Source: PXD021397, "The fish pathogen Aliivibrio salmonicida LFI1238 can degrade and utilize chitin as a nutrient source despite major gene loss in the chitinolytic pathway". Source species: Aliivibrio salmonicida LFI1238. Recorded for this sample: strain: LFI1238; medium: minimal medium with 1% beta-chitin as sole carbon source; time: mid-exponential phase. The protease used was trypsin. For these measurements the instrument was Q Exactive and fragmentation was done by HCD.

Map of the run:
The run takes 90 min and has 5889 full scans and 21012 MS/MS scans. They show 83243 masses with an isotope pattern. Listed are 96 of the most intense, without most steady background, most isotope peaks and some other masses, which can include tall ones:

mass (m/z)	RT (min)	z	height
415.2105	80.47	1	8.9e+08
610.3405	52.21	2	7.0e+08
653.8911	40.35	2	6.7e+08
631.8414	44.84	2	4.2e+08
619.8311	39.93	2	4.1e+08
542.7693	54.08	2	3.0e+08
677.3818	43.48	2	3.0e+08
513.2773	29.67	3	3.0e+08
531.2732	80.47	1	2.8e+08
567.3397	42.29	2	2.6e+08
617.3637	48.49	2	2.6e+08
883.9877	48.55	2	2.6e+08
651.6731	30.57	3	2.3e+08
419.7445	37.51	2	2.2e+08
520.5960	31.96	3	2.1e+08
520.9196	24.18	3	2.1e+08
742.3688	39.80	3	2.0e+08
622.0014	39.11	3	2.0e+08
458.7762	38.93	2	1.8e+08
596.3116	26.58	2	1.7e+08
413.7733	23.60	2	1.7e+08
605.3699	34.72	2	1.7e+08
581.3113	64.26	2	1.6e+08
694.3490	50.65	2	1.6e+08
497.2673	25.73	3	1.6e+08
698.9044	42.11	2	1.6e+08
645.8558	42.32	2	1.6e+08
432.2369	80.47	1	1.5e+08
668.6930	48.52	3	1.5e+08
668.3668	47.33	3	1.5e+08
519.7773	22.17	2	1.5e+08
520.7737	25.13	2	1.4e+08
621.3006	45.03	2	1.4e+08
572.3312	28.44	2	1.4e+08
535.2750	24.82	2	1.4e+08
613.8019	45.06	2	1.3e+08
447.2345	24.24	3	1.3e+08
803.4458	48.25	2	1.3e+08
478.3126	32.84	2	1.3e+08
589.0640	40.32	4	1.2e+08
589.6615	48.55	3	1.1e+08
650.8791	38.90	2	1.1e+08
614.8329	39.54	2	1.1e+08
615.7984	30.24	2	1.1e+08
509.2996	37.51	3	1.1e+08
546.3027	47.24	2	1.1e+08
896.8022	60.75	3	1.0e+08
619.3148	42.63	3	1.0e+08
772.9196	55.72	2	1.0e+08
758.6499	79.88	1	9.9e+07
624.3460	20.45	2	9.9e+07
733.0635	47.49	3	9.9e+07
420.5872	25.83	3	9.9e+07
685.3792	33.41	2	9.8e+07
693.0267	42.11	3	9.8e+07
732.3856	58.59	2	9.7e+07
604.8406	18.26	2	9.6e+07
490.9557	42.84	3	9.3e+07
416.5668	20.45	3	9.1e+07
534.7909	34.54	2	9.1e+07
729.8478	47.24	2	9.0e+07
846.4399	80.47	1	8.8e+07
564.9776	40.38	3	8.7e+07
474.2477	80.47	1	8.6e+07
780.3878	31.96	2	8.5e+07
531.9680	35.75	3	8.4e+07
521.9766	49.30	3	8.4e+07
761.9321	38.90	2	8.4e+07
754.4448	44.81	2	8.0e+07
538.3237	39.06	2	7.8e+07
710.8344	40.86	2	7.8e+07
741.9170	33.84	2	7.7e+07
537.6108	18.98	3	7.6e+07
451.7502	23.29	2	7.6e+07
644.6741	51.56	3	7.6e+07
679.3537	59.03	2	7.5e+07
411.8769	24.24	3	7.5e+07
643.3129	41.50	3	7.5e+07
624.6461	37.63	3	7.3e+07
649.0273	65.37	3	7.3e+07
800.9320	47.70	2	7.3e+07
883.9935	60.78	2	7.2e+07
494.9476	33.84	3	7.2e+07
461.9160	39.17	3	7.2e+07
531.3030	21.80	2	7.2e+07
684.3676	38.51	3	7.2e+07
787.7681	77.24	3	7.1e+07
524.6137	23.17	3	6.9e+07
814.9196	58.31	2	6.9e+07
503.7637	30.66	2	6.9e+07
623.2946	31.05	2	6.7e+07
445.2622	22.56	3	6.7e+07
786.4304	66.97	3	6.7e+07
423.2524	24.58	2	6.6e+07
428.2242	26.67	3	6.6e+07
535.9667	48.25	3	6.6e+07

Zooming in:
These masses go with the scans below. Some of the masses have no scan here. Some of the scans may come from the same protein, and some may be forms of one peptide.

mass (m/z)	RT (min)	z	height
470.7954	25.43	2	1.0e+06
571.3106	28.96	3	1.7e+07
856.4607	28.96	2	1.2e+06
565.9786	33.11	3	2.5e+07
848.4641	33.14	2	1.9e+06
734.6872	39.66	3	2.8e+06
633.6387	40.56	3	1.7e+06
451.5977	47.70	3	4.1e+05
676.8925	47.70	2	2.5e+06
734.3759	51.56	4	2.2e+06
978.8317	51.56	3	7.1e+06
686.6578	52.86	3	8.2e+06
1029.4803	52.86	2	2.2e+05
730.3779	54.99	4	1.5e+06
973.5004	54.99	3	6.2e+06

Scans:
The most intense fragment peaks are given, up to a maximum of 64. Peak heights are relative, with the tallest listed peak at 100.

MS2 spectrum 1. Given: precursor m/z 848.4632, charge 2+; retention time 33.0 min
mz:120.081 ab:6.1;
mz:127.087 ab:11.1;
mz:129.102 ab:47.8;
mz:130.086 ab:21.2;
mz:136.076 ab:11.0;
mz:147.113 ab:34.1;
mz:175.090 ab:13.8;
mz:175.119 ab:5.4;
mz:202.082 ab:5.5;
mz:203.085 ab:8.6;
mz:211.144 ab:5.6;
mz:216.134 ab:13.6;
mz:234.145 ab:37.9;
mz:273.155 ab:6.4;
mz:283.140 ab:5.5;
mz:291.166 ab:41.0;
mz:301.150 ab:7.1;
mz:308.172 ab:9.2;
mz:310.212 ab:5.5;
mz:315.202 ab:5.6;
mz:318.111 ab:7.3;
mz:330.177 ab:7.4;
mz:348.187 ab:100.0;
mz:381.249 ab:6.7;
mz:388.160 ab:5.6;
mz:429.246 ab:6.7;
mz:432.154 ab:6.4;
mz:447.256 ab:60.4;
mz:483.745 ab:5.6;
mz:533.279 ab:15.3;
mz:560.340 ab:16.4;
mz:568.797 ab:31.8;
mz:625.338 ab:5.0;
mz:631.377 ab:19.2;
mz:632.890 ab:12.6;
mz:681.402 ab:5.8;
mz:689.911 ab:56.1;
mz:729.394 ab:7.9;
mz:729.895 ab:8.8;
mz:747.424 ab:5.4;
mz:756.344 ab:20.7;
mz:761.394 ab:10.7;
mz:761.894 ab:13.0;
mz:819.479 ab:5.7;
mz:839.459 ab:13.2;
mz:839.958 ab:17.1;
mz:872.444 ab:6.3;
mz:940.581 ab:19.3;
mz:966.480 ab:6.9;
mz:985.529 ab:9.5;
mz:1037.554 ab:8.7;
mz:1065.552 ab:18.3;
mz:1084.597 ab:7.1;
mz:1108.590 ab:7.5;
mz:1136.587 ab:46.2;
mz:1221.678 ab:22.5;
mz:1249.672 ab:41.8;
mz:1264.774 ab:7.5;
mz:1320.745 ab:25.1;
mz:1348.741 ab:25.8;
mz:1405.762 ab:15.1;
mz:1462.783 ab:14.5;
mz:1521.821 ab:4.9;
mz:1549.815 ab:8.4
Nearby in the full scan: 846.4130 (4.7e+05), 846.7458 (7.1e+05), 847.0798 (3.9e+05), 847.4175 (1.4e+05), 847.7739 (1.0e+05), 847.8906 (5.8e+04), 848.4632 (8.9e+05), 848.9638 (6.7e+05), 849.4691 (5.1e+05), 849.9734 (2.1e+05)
Peak annotations: 147.113 y1, 234.145 y2, 291.166 y3, 348.187 y4, 447.256 y5, 560.340 y6, 631.377 y7, 940.581 y10, 1264.774 y13, 632.890 y13^2, 689.911 y14^2, 747.424 y15^2, 203.085 b2, 318.111 b3, 432.154 b4, 756.344 b7, 966.480 b9, 483.745 b9^2, 1065.552 b10, 533.279 b10^2, 1136.587 b11, 568.797 b11^2, 1249.672 b12, 625.338 b12^2, 1348.741 b13, 1405.762 b14, 1462.783 b15, 1549.815 b16, 129.102 y1-H2O, 130.086 y1-NH3, 216.134 y2-H2O, 273.155 y3-H2O, 330.177 y4-H2O, 429.246 y5-H2O, 681.402 y14-NH3^2, 175.090 a2, 1037.554 a10, 1108.590 a11, 1221.678 a12, 1320.745 a13, 1521.821 a16, 839.459 precursor-H2O^2, 839.958 precursor-NH3^2, 202.082 internal GGS, 211.144 internal PL, 283.140 internal NPA, 301.150 internal VGGS, 310.212 internal PLV, 381.249 internal PLVA
Hits:
* AMDNPARPLVAIVGGSK (prob. 99%)
Source protein: Phosphoglycerate kinase (pgk, B6EMW2)

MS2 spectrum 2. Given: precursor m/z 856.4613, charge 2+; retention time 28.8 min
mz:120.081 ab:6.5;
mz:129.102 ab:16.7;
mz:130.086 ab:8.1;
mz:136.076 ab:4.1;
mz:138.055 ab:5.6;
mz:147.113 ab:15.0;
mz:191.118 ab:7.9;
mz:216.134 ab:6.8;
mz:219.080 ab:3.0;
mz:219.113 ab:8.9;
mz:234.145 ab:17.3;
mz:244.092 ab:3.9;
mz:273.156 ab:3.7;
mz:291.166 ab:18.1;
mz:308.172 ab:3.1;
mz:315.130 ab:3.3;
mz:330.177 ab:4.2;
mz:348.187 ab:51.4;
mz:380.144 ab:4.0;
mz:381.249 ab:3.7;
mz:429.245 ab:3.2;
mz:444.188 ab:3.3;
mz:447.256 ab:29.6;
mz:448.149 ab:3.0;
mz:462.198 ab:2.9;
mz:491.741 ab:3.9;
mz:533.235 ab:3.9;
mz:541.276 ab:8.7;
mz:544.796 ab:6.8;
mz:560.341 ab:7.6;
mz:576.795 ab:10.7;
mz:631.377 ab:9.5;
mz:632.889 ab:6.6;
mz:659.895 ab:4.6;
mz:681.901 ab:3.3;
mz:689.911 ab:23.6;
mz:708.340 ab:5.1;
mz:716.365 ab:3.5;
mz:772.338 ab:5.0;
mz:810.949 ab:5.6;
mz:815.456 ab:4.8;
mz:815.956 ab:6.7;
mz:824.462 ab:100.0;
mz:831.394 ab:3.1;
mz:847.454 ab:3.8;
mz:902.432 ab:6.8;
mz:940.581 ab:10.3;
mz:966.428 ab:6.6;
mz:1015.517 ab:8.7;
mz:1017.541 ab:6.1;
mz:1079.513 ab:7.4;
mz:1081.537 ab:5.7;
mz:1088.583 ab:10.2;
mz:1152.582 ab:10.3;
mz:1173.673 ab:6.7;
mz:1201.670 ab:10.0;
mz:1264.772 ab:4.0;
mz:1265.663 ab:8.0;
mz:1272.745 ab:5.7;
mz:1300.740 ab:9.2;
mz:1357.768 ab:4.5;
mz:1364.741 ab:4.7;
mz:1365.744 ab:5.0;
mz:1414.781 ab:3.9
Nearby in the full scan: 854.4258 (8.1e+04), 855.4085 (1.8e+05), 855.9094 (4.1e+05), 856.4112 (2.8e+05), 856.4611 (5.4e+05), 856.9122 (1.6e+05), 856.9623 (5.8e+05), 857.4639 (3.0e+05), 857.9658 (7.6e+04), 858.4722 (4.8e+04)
Relative to scan 1, this peptide measures about 16.00 Da heavier. The peaks in common include scan 1's y4, y5, y6, y7, y10, y13, y13^2 and y14^2. Shifted by that mass, divided by the ion's charge: that scan's b2 to 219.080, b4 to 448.149, b7 to 772.338, b9^2 to 491.741, b10 to 1081.537.
Peak annotations: 147.113 y1, 234.145 y2, 291.166 y3, 348.187 y4, 447.256 y5, 560.341 y6, 631.377 y7, 940.581 y10, 1264.772 y13, 632.889 y13^2, 689.911 y14^2, 219.080 b2, 448.149 b4, 772.338 b7, 491.741 b9^2, 1081.537 b10, 541.276 b10^2, 1152.582 b11, 576.795 b11^2, 1265.663 b12, 1364.741 b13, 129.102 y1-H2O, 130.086 y1-NH3, 216.134 y2-H2O, 273.156 y3-H2O, 330.177 y4-H2O, 429.245 y5-H2O, 708.340 b7-CH4SO, 1017.541 b10-CH4SO, 1088.583 b11-CH4SO, 1201.670 b12-CH4SO, 1300.740 b13-CH4SO, 1414.781 b15-CH4SO, 824.462 precursor-CH4SO^2, 847.454 precursor-H2O^2, 381.249 internal PLVA, 1365.744 b13+i
Hits:
* AM[Oxidation]DNPARPLVAIVGGSK (prob. 99%)
Source protein: Phosphoglycerate kinase (pgk, B6EMW2)
Probable co-eluting peptide: AFAGDAVIADNASVM[Oxidation]SR, 2+, precursor 855.91. Ions: 219.113 b2, 462.198 b5, 533.235 b6, 966.428 y9, 1079.513 y10

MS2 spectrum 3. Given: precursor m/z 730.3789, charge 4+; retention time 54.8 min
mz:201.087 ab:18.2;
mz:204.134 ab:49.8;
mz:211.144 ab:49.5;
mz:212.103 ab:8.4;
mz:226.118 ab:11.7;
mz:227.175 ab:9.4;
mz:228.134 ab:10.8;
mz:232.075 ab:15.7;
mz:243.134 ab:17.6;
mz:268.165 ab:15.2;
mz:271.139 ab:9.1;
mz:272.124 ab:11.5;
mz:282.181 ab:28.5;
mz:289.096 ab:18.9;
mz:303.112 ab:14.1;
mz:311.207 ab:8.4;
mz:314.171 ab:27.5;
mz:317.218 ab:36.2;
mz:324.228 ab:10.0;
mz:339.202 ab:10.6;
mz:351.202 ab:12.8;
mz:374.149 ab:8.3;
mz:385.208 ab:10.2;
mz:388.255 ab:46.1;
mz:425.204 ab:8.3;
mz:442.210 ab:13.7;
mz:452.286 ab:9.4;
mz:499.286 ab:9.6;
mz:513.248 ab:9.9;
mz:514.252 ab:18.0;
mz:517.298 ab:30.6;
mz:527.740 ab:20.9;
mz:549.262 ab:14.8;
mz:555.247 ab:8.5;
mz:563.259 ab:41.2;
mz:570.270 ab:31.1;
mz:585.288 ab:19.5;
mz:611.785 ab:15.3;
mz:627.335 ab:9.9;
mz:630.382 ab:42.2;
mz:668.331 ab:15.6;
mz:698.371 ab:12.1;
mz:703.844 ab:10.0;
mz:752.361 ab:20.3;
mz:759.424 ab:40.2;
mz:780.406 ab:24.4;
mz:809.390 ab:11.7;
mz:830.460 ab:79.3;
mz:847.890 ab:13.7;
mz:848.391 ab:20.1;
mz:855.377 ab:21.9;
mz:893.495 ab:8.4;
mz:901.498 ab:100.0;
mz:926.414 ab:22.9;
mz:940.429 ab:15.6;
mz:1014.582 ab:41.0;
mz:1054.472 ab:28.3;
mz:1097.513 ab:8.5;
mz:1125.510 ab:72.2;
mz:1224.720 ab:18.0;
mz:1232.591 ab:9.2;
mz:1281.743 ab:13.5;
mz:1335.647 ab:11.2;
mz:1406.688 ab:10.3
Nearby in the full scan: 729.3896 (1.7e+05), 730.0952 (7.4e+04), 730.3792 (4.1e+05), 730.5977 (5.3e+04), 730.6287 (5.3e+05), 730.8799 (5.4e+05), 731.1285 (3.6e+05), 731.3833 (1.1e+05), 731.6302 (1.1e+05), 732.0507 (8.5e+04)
Peak annotations: 204.134 y2, 317.218 y3, 388.255 y4, 517.298 y5, 630.382 y6, 759.424 y7, 830.460 y8, 901.498 y9, 1014.582 y10, 1224.720 y12, 1281.743 y13, 271.139 b3, 752.361 b8, 809.390 b9, 940.429 b10, 1054.472 b11, 527.740 b11^2, 1125.510 b12, 563.259 b12^2, 611.785 b13^2, 1335.647 b14, 668.331 b14^2, 1406.688 b15, 703.844 b15^2, 847.890 b18^2, 499.286 y5-H2O, 1097.513 a12, 201.087 internal AE, 211.144 internal PI, 226.118 internal AGP, 227.175 internal LL, 232.075 internal AC[Carbamidomethyl], 243.134 internal EL, 268.165 internal GPL, 272.124 internal AAE, 282.181 internal API, 289.096 internal C[Carbamidomethyl]AG, 303.112 internal GMN, 314.171 internal AEL, 324.228 internal PLL, 339.202 internal AGPL, 374.149 internal GMNA, 385.208 internal LAAE, 442.210 internal PIAC[Carbamidomethyl], 513.248 internal PIAC[Carbamidomethyl]A, 570.270 internal PIAC[Carbamidomethyl]AG, 848.391 b18^2+i
Hits:
* AQASTHGVGMNAPIAC[Carbamidomethyl]AGPLLAAELEALGK (prob. 99%)
Source protein: Phosphoglycerate kinase (pgk, B6EMW2)

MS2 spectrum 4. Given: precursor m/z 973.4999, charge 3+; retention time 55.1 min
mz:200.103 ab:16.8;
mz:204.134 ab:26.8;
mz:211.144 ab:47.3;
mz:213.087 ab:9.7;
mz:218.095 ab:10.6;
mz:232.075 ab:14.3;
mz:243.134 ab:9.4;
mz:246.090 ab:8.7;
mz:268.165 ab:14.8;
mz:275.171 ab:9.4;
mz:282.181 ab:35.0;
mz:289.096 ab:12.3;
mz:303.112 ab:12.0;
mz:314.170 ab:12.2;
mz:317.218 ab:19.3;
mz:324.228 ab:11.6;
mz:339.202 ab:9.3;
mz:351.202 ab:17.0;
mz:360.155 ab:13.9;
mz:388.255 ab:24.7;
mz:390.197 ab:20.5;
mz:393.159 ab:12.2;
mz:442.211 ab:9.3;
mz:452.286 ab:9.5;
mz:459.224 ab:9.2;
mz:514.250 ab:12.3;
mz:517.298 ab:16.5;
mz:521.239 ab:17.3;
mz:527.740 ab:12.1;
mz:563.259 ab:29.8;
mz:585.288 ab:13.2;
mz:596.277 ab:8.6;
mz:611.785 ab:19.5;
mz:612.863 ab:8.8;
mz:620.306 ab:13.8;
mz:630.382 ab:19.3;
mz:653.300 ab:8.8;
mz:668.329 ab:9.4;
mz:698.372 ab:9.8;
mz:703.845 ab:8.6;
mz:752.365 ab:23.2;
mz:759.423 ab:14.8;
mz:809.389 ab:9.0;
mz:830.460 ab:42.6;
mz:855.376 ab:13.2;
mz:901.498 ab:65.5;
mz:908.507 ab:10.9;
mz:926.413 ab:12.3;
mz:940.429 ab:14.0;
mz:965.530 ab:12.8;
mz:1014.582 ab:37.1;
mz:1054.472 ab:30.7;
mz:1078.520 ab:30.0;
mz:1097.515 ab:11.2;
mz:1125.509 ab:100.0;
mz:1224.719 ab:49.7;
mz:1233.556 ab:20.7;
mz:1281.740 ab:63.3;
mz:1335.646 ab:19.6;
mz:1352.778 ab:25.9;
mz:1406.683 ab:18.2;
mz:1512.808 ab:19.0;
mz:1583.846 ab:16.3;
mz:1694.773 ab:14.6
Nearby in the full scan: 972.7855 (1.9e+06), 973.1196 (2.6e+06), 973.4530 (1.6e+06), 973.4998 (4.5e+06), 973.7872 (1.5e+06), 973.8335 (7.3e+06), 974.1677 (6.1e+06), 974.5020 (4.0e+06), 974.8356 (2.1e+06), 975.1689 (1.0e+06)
Same neutral mass as scan 3, at another charge and at about the same time. Shared peaks include that scan's y5, y6, y7, y8, y9, y10, y12 and y13.
Peak annotations: 204.134 y2, 317.218 y3, 388.255 y4, 517.298 y5, 630.382 y6, 759.423 y7, 830.460 y8, 901.498 y9, 1014.582 y10, 1224.719 y12, 612.863 y12^2, 1281.740 y13, 1352.778 y14, 1512.808 y15, 1583.846 y16, 200.103 b2, 459.224 b5, 596.277 b6, 653.300 b7, 752.365 b8, 809.389 b9, 940.429 b10, 1054.472 b11, 527.740 b11^2, 1125.509 b12, 563.259 b12^2, 611.785 b13^2, 1335.646 b14, 668.329 b14^2, 1406.683 b15, 703.845 b15^2, 1694.773 b18, 1097.515 a12, 211.144 internal PI, 218.095 internal MN-CO, 232.075 internal AC[Carbamidomethyl], 243.134 internal EL, 246.090 internal MN, 268.165 internal GPL, 282.181 internal API, 289.096 internal C[Carbamidomethyl]AG, 303.112 internal GMN, 314.170 internal AEL, 324.228 internal PLL, 339.202 internal AGPL, 442.211 internal PIAC[Carbamidomethyl]
Hits:
* AQASTHGVGMNAPIAC[Carbamidomethyl]AGPLLAAELEALGK (prob. 99%)
Source protein: Phosphoglycerate kinase (pgk, B6EMW2)

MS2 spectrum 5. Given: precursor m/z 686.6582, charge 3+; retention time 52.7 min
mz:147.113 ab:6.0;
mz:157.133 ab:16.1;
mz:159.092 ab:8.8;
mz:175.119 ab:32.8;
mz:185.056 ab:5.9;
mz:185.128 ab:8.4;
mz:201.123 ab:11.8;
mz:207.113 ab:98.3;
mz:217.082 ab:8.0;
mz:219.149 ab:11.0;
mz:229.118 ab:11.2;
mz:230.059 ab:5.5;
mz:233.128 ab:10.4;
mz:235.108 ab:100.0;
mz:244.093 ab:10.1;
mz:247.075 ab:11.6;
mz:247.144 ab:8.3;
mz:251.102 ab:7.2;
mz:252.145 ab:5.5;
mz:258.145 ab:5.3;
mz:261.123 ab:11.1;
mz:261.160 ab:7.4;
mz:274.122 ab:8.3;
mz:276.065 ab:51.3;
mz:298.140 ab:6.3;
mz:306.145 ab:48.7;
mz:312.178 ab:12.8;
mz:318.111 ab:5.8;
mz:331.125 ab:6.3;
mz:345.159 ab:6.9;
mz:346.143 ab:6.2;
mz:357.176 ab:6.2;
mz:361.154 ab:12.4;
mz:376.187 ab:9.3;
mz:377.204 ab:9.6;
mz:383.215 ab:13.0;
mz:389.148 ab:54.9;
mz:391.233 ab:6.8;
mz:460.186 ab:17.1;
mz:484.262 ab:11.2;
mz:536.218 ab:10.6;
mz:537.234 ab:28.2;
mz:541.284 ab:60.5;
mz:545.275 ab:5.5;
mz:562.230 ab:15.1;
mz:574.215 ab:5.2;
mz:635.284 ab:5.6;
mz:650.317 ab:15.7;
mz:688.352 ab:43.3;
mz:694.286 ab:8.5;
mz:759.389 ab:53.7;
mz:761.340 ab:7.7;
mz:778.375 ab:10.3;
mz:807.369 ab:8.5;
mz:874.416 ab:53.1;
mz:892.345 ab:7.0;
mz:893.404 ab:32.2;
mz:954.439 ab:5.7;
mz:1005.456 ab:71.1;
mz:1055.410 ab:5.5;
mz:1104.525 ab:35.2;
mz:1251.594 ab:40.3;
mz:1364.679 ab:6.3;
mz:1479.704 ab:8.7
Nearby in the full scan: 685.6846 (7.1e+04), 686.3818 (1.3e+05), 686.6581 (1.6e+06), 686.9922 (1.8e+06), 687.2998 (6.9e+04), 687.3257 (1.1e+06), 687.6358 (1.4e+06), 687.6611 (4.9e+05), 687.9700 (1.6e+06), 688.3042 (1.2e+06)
Peak annotations: 175.119 y1, 312.178 y2, 383.215 y3, 484.262 y4, 541.284 y5, 688.352 y6, 759.389 y7, 874.416 y8, 1005.456 y9, 1104.525 y10, 1251.594 y11, 1364.679 y12, 1479.704 y13, 235.108 b2, 306.145 b3, 694.286 b6, 807.369 b7, 954.439 b8, 207.113 a2, 157.133 internal AL-CO, 185.128 internal AL, 201.123 internal DI-CO, 219.149 internal FV-CO, 229.118 internal DI, 247.075 internal MD, 247.144 internal FV, 261.160 internal IF, 274.122 internal LC[Carbamidomethyl], 276.065 internal C[Carbamidomethyl]D, 318.111 internal MDA, 345.159 internal ALC[Carbamidomethyl], 346.143 internal VMD, 376.187 internal DIF, 389.148 internal LC[Carbamidomethyl]D, 460.186 internal ALC[Carbamidomethyl]D, 536.218 internal C[Carbamidomethyl]DIF
Hits:
* YAALC[Carbamidomethyl]DIFVMDAFGTAHR (prob. 99%)
Source protein: Phosphoglycerate kinase (pgk, B6EMW2)
Probable co-eluting peptide: TDNPYWDYLDQIC[Carbamidomethyl]TEK, 3+, precursor 687.63. Ions: 147.113 y1, 217.082 b2, 331.125 b3, 377.204 y3, 537.234 y4, 650.317 y5, 778.375 y6, 892.345 b7, 893.404 y7, 1055.410 b8

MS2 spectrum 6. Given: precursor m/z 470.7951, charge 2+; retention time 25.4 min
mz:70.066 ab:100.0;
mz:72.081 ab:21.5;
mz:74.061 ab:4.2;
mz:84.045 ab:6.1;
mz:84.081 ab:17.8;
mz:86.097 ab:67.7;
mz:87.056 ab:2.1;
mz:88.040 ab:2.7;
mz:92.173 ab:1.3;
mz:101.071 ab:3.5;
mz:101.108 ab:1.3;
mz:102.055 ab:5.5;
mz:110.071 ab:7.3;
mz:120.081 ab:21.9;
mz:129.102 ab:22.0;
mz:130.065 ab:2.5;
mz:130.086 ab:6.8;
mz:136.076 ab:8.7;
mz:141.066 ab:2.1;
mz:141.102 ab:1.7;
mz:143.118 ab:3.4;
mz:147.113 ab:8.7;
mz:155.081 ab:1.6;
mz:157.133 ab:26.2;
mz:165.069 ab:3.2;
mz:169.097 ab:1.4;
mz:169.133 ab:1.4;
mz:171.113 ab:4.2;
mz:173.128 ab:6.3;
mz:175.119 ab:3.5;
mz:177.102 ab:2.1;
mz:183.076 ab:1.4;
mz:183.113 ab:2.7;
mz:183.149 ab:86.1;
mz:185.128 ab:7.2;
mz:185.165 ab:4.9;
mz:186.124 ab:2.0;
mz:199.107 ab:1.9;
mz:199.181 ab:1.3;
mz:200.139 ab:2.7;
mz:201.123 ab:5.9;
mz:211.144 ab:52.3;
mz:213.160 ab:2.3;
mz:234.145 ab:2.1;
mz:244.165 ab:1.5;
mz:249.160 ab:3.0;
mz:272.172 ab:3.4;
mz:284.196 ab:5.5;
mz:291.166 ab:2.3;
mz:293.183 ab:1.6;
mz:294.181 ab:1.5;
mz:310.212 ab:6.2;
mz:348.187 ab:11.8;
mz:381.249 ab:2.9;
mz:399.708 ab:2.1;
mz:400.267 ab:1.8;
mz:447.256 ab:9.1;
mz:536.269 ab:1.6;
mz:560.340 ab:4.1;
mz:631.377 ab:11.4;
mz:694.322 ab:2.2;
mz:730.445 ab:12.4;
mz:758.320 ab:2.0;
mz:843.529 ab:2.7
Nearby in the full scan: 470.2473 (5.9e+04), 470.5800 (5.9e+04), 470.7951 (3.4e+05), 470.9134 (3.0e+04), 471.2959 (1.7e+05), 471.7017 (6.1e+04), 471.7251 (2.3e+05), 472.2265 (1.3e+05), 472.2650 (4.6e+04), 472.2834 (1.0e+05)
Against scan 1, the neutral mass is about 755.34 Da lighter. Shared peaks include scan 1's y1, y2, y3, y4, y5, y6 and y7. Moved by the same mass: scan 1's b9 to 211.144 (b2 here), b10 to 310.212 (b3 here), b11 to 381.249 (b4 here).
Peak annotations: 147.113 y1, 234.145 y2, 291.166 y3, 348.187 y4, 447.256 y5, 560.340 y6, 631.377 y7, 730.445 y8, 843.529 y9, 211.144 b2, 310.212 b3, 381.249 b4, 129.102 y1-H2O, 130.086 y1-NH3, 183.149 a2, 143.118 internal VA-CO, 157.133 internal AI-CO, 171.113 internal VA, 185.128 internal AI, 185.165 internal LV-CO, 213.160 internal LV, 284.196 internal LVA, 70.066 immonium P, 72.081 immonium V, 84.081 immonium K-NH3, 86.097 immonium L/I, 101.108 immonium K
Hits:
* PLVAIVGGSK (prob. 99%)
Source protein: Phosphoglycerate kinase (pgk, B6EMW2)

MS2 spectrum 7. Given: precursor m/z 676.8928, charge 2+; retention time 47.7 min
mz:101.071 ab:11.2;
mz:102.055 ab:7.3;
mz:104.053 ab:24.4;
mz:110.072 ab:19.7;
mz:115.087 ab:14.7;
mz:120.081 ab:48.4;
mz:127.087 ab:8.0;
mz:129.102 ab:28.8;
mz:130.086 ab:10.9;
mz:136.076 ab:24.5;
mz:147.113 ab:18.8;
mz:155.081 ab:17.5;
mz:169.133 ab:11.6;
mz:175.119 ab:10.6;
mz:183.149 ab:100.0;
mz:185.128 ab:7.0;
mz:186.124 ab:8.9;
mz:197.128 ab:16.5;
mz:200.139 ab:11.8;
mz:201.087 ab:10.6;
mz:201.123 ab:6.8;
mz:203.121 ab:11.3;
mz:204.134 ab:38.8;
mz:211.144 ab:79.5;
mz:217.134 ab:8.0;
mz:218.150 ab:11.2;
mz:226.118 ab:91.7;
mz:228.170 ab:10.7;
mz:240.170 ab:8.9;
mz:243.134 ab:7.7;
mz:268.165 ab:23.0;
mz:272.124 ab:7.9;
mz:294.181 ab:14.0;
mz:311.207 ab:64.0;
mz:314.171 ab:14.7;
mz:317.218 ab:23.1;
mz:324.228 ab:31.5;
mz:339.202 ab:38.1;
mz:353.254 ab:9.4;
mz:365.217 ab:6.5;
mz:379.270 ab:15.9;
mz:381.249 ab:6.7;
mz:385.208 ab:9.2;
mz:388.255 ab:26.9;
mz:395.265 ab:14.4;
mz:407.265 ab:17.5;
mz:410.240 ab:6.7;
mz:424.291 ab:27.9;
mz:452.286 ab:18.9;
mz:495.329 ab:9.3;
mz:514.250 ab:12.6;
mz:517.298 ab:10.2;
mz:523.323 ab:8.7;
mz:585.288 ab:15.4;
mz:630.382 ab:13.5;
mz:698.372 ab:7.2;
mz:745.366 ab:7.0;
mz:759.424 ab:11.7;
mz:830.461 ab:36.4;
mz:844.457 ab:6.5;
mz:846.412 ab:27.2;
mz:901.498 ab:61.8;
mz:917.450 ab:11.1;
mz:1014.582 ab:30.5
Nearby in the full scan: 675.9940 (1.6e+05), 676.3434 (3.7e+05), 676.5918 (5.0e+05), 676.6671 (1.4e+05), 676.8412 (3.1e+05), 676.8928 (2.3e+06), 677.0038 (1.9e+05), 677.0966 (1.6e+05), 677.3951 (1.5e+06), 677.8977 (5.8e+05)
Against scan 4, this peptide measures about 1565.71 Da lighter. Shared peaks include that scan's y3, y4, y5, y6, y7, y8, y9 and y10.
Peak annotations: 147.113 y1, 204.134 y2, 317.218 y3, 388.255 y4, 517.298 y5, 630.382 y6, 759.424 y7, 830.461 y8, 901.498 y9, 1014.582 y10, 226.118 b3, 339.202 b4, 452.286 b5, 523.323 b6, 129.102 y1-H2O, 130.086 y1-NH3, 186.124 y2-H2O, 101.071 a2, 311.207 a4, 424.291 a5, 495.329 a6, 268.165 internal GPL, 272.124 internal AAE, 314.171 internal AEL, 324.228 internal PLL, 381.249 internal GPLL, 385.208 internal LAAE, 395.265 internal PLLA, 102.055 immonium E
Hits:
* AGPLLAAELEALGK (prob. 99%)
Source protein: Phosphoglycerate kinase (pgk, B6EMW2)

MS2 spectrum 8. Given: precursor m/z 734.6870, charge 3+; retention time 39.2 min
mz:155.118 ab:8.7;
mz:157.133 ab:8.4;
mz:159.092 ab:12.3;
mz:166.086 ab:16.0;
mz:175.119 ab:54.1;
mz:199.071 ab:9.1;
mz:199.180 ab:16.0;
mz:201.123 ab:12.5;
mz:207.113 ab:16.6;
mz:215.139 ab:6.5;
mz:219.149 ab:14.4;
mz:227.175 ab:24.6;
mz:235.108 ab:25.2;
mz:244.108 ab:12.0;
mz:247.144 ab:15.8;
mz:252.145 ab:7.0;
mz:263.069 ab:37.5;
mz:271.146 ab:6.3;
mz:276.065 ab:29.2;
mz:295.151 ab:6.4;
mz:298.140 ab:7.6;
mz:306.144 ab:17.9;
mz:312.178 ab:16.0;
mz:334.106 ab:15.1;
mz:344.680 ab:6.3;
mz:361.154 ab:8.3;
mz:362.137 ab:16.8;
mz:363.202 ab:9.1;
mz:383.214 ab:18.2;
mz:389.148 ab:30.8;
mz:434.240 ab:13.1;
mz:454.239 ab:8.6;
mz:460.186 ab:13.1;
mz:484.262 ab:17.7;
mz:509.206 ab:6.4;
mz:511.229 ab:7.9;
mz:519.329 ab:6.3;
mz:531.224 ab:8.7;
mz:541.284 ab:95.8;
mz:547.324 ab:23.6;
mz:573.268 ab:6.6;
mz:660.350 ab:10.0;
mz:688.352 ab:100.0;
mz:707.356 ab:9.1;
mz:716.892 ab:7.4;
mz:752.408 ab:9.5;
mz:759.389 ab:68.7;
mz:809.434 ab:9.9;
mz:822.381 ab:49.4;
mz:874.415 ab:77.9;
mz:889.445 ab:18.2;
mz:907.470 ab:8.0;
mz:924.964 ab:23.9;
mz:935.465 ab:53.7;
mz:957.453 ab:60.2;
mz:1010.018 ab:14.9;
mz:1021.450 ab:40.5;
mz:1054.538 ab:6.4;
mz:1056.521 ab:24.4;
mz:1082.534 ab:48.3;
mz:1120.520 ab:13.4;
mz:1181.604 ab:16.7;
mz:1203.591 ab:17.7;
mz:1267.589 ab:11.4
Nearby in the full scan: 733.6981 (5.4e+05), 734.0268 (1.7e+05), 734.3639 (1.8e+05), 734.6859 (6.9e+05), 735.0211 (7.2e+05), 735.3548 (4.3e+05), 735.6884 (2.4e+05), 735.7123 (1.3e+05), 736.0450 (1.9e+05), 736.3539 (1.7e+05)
Relative to scan 5, the neutral mass is about 144.09 Da heavier. Shared peaks include scan 5's y1, y2, y3, y4, y5, y6, y7 and y8.
Peak annotations: 175.119 y1, 312.178 y2, 383.214 y3, 484.262 y4, 541.284 y5, 271.146 y5^2, 688.352 y6, 344.680 y6^2, 759.389 y7, 874.415 y8, 1021.450 y9, 511.229 y9^2, 1120.520 y10, 1267.589 y11, 363.202 b3, 434.240 b4, 547.324 b5, 707.356 b6, 822.381 b7, 935.465 b8, 1082.534 b9, 1181.604 b10, 295.151 y2-NH3, 957.453 y9-CH4SO, 1056.521 y10-CH4SO, 1203.591 y11-CH4SO, 519.329 a5, 907.470 a8, 1054.538 a9, 207.113 internal YA-CO, 219.149 internal FV-CO, 235.108 internal YA, 247.144 internal FV, 263.069 internal M[Oxidation]D, 276.065 internal C[Carbamidomethyl]D, 306.144 internal YAA, 334.106 internal M[Oxidation]DA, 362.137 internal VM[Oxidation]D, 389.148 internal LC[Carbamidomethyl]D, 460.186 internal ALC[Carbamidomethyl]D, 509.206 internal FVM[Oxidation]D
Hits:
* KYAALC[Carbamidomethyl]DIFVM[Oxidation]DAFGTAHR (prob. 99%)
Source protein: Phosphoglycerate kinase (pgk, B6EMW2)

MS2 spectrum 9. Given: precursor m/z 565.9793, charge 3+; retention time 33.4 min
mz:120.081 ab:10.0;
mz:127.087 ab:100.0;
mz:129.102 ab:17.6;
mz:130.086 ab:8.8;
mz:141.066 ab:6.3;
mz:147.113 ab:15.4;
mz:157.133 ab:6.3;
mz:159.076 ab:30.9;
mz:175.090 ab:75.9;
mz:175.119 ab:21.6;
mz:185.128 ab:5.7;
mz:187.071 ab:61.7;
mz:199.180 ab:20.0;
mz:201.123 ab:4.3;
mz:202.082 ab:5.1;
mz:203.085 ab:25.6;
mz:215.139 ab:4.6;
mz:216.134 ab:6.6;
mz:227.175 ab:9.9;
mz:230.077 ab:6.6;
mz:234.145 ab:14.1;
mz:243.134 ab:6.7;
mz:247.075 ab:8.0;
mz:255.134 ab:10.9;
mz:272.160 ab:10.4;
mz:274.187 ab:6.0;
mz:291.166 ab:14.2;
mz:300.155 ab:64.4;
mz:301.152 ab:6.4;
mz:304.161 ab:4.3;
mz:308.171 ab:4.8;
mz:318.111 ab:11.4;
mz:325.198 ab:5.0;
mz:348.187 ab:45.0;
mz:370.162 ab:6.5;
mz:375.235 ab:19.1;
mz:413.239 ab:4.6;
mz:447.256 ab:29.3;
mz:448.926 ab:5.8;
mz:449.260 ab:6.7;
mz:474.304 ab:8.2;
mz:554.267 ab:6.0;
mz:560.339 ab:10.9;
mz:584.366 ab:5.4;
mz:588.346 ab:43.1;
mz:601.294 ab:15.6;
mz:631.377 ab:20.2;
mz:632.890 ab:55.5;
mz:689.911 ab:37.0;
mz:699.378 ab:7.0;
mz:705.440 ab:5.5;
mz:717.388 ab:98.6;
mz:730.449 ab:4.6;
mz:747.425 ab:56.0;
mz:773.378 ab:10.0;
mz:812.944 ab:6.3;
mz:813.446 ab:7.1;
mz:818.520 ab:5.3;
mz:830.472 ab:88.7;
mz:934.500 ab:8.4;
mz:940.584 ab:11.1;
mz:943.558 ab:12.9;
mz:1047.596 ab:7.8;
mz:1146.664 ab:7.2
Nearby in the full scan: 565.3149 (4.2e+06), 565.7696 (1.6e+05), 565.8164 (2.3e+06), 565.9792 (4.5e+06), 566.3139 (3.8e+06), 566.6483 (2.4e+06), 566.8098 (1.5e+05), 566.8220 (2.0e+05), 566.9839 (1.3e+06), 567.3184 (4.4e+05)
The same neutral mass as scan 1, at another charge and at about the same time. Recurring here: scan 1's y4, y5, y6, y7, y10, y13^2, y14^2 and y15^2.
Peak annotations: 147.113 y1, 234.145 y2, 291.166 y3, 348.187 y4, 447.256 y5, 560.339 y6, 631.377 y7, 730.449 y8, 940.584 y10, 584.366 y12^2, 632.890 y13^2, 689.911 y14^2, 747.425 y15^2, 812.944 y16^2, 203.085 b2, 318.111 b3, 129.102 y1-H2O, 130.086 y1-NH3, 216.134 y2-H2O, 272.160 y6-NH3^2, 370.162 b7-NH3^2, 175.090 a2, 202.082 internal GGS, 301.152 internal VGGS, 325.198 internal PAR, 813.446 y16^2+i
Hits:
* AMDNPARPLVAIVGGSK (prob. 99%)
Source protein: Phosphoglycerate kinase (pgk, B6EMW2)

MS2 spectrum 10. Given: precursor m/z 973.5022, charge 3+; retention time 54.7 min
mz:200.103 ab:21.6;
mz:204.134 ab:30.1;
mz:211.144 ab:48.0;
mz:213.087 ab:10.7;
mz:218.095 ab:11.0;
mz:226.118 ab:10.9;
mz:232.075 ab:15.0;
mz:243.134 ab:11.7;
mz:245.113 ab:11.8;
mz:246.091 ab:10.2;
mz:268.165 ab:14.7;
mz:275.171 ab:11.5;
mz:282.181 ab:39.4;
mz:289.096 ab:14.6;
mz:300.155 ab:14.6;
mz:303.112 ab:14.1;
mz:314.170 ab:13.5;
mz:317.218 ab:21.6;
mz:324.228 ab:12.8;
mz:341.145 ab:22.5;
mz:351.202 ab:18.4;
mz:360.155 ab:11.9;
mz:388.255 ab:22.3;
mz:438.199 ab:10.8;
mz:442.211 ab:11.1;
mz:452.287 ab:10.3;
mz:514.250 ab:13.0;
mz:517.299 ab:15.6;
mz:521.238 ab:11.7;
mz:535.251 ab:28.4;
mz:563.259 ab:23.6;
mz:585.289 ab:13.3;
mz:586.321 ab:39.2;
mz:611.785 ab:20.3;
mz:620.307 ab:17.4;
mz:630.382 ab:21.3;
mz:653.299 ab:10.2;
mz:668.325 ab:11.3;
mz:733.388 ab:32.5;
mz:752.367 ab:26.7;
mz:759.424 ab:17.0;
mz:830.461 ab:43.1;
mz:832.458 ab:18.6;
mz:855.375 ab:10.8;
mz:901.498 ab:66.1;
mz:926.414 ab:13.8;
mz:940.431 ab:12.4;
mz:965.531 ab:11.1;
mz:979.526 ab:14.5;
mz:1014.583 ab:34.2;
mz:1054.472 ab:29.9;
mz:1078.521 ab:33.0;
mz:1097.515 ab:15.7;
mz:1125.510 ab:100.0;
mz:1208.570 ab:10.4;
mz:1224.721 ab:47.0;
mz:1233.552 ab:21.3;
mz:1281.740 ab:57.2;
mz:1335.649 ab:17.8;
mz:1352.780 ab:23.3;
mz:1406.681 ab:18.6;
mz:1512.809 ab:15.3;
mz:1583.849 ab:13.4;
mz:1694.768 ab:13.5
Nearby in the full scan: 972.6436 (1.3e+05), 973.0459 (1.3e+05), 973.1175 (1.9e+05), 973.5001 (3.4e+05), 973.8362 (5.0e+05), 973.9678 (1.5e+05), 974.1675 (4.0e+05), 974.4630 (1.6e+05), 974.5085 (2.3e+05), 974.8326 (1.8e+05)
The same neutral mass as scan 3, at another charge and at about the same time. Shared peaks include that scan's y5, y6, y7, y8, y9, y10, y12 and y13.
Peak annotations: 204.134 y2, 317.218 y3, 388.255 y4, 517.299 y5, 630.382 y6, 759.424 y7, 830.461 y8, 901.498 y9, 1014.583 y10, 1224.721 y12, 1281.740 y13, 1352.780 y14, 1512.809 y15, 1583.849 y16, 200.103 b2, 653.299 b7, 752.367 b8, 940.431 b10, 1054.472 b11, 1125.510 b12, 563.259 b12^2, 611.785 b13^2, 1335.649 b14, 668.325 b14^2, 1406.681 b15, 1694.768 b18, 341.145 b4-NH3, 1097.515 a12, 211.144 internal PI, 218.095 internal MN-CO, 226.118 internal AGP, 232.075 internal AC[Carbamidomethyl], 243.134 internal EL, 246.091 internal MN, 268.165 internal GPL, 282.181 internal API, 289.096 internal C[Carbamidomethyl]AG, 303.112 internal GMN, 314.170 internal AEL, 324.228 internal PLL, 442.211 internal PIAC[Carbamidomethyl]
Hits:
* AQASTHGVGMNAPIAC[Carbamidomethyl]AGPLLAAELEALGK (prob. 99%)
Source protein: Phosphoglycerate kinase (pgk, B6EMW2)

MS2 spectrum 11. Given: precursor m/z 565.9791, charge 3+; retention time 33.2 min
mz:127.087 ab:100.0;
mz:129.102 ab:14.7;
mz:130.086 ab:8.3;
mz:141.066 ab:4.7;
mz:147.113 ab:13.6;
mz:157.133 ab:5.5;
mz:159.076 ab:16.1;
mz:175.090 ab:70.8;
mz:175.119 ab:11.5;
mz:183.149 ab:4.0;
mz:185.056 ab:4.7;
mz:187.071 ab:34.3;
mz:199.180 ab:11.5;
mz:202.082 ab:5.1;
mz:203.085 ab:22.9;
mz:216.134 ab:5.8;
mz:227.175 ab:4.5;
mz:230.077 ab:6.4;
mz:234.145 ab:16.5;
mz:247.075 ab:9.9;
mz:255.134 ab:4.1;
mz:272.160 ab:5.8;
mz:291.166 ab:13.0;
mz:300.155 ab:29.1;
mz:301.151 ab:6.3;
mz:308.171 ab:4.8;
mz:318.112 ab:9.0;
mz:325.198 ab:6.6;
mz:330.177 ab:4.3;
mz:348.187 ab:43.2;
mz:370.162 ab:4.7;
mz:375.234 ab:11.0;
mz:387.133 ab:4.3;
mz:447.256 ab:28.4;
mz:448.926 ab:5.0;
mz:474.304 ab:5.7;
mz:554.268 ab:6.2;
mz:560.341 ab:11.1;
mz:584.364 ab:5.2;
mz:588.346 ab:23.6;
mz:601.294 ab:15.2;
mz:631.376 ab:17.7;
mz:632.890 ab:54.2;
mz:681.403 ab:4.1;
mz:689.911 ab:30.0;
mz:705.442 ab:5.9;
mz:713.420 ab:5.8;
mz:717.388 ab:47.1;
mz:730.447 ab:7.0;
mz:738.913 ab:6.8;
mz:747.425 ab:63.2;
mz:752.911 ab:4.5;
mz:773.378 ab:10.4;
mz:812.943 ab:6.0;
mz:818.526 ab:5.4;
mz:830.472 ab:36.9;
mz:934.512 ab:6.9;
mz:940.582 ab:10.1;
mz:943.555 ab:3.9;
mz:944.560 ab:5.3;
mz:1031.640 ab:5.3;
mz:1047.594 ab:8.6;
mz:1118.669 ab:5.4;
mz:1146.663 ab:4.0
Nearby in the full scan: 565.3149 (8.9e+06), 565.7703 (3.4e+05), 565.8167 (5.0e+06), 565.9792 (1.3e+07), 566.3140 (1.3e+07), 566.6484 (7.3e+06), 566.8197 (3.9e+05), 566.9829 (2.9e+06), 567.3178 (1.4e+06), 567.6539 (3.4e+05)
The same precursor as scan 9 and at about the same time. The peaks in common include scan 9's y7, y8, y10, y12^2, y13^2, y14^2, y15^2 and y16^2.
Peak annotations: 147.113 y1, 234.145 y2, 291.166 y3, 348.187 y4, 447.256 y5, 560.341 y6, 631.376 y7, 730.447 y8, 940.582 y10, 584.364 y12^2, 632.890 y13^2, 689.911 y14^2, 747.425 y15^2, 812.943 y16^2, 203.085 b2, 318.112 b3, 129.102 y1-H2O, 130.086 y1-NH3, 216.134 y2-H2O, 330.177 y4-H2O, 272.160 y6-NH3^2, 713.420 y8-NH3, 681.403 y14-NH3^2, 738.913 y15-NH3^2, 370.162 b7-NH3^2, 175.090 a2, 202.082 internal GGS, 230.077 internal DN, 247.075 internal MD, 301.151 internal VGGS, 325.198 internal PAR
Hits:
* AMDNPARPLVAIVGGSK (prob. 99%)
Source protein: Phosphoglycerate kinase (pgk, B6EMW2)

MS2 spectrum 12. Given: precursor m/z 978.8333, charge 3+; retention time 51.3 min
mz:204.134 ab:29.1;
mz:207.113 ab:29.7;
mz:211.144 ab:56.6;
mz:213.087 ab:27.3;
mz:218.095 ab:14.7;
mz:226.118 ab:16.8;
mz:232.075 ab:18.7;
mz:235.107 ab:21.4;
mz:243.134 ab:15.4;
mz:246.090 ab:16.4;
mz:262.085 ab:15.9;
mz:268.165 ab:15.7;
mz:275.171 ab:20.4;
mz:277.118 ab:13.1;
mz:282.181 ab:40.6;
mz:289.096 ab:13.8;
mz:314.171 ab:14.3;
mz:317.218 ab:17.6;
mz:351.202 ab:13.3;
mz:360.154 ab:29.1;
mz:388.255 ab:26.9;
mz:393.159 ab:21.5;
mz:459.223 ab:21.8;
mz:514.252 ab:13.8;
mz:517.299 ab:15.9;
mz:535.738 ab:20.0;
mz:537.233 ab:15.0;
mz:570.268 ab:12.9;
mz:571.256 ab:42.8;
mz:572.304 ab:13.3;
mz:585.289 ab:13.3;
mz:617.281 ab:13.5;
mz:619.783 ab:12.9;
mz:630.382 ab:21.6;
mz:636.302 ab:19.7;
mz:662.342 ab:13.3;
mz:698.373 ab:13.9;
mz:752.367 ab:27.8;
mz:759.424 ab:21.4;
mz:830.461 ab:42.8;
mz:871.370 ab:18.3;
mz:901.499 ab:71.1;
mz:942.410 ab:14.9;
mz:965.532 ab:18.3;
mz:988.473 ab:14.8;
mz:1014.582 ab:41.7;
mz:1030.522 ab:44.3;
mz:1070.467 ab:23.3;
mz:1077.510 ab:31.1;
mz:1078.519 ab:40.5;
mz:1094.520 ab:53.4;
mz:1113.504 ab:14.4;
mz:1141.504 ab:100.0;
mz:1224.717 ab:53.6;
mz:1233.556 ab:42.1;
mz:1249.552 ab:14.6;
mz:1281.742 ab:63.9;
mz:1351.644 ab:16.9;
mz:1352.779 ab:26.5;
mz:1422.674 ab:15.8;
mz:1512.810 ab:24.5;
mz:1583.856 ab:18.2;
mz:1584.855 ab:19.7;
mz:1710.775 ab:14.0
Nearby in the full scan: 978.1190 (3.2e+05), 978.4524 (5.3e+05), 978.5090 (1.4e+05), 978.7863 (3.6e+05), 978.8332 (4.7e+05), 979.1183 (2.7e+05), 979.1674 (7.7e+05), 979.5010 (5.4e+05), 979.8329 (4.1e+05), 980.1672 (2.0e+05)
Compared with scan 3, this peptide measures about 15.99 Da heavier. The peaks in common include that scan's y5, y6, y7, y8, y9, y10, y12 and y13. Moved by the same mass, divided by the ion's charge: that scan's b11 to 1070.467, b11^2 to 535.738, b12 to 1141.504, b12^2 to 571.256, b13^2 to 619.783.
Peak annotations: 204.134 y2, 317.218 y3, 388.255 y4, 517.299 y5, 630.382 y6, 759.424 y7, 830.461 y8, 901.499 y9, 1014.582 y10, 1224.717 y12, 1281.742 y13, 1352.779 y14, 1512.810 y15, 1583.856 y16, 459.223 b5, 752.367 b8, 1070.467 b11, 535.738 b11^2, 1141.504 b12, 571.256 b12^2, 619.783 b13^2, 1351.644 b14, 1422.674 b15, 1710.775 b18, 1077.510 b12-CH4SO, 1113.504 a12, 211.144 internal PI, 226.118 internal AGP, 232.075 internal AC[Carbamidomethyl], 243.134 internal EL, 262.085 internal M[Oxidation]N, 268.165 internal GPL, 282.181 internal API, 289.096 internal C[Carbamidomethyl]AG, 314.171 internal AEL, 570.268 internal PIAC[Carbamidomethyl]AG, 1078.519 b12-CH4SO+i, 1584.855 y16+i
Hits:
* AQASTHGVGM[Oxidation]NAPIAC[Carbamidomethyl]AGPLLAAELEALGK (prob. 99%)
Source protein: Phosphoglycerate kinase (pgk, B6EMW2)

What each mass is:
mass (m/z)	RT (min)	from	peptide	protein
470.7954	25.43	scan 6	PLVAIVGGSK	pgk
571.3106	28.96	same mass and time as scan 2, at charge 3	AM[Oxidation]DNPARPLVAIVGGSK	pgk
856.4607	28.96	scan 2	AM[Oxidation]DNPARPLVAIVGGSK	pgk
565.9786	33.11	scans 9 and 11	AMDNPARPLVAIVGGSK	pgk
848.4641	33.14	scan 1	AMDNPARPLVAIVGGSK	pgk
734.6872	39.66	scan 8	KYAALC[Carbamidomethyl]DIFVM[Oxidation]DAFGTAHR	pgk
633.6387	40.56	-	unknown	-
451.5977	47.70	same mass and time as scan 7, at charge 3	AGPLLAAELEALGK	pgk
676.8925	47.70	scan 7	AGPLLAAELEALGK	pgk
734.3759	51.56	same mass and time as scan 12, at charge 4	AQASTHGVGM[Oxidation]NAPIAC[Carbamidomethyl]AGPLLAAELEALGK	pgk
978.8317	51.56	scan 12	AQASTHGVGM[Oxidation]NAPIAC[Carbamidomethyl]AGPLLAAELEALGK	pgk
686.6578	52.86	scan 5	YAALC[Carbamidomethyl]DIFVMDAFGTAHR	pgk
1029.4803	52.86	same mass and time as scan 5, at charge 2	YAALC[Carbamidomethyl]DIFVMDAFGTAHR	pgk
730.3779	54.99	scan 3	AQASTHGVGMNAPIAC[Carbamidomethyl]AGPLLAAELEALGK	pgk
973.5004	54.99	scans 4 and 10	AQASTHGVGMNAPIAC[Carbamidomethyl]AGPLLAAELEALGK	pgk

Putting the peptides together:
- Scans 1, 2, 3, 4, 5, 6, 7, 8, 9, 10, 11 and 12: 6 peptides of Phosphoglycerate kinase (pgk, B6EMW2). These scans cover residues 128-193 of its 387 residues.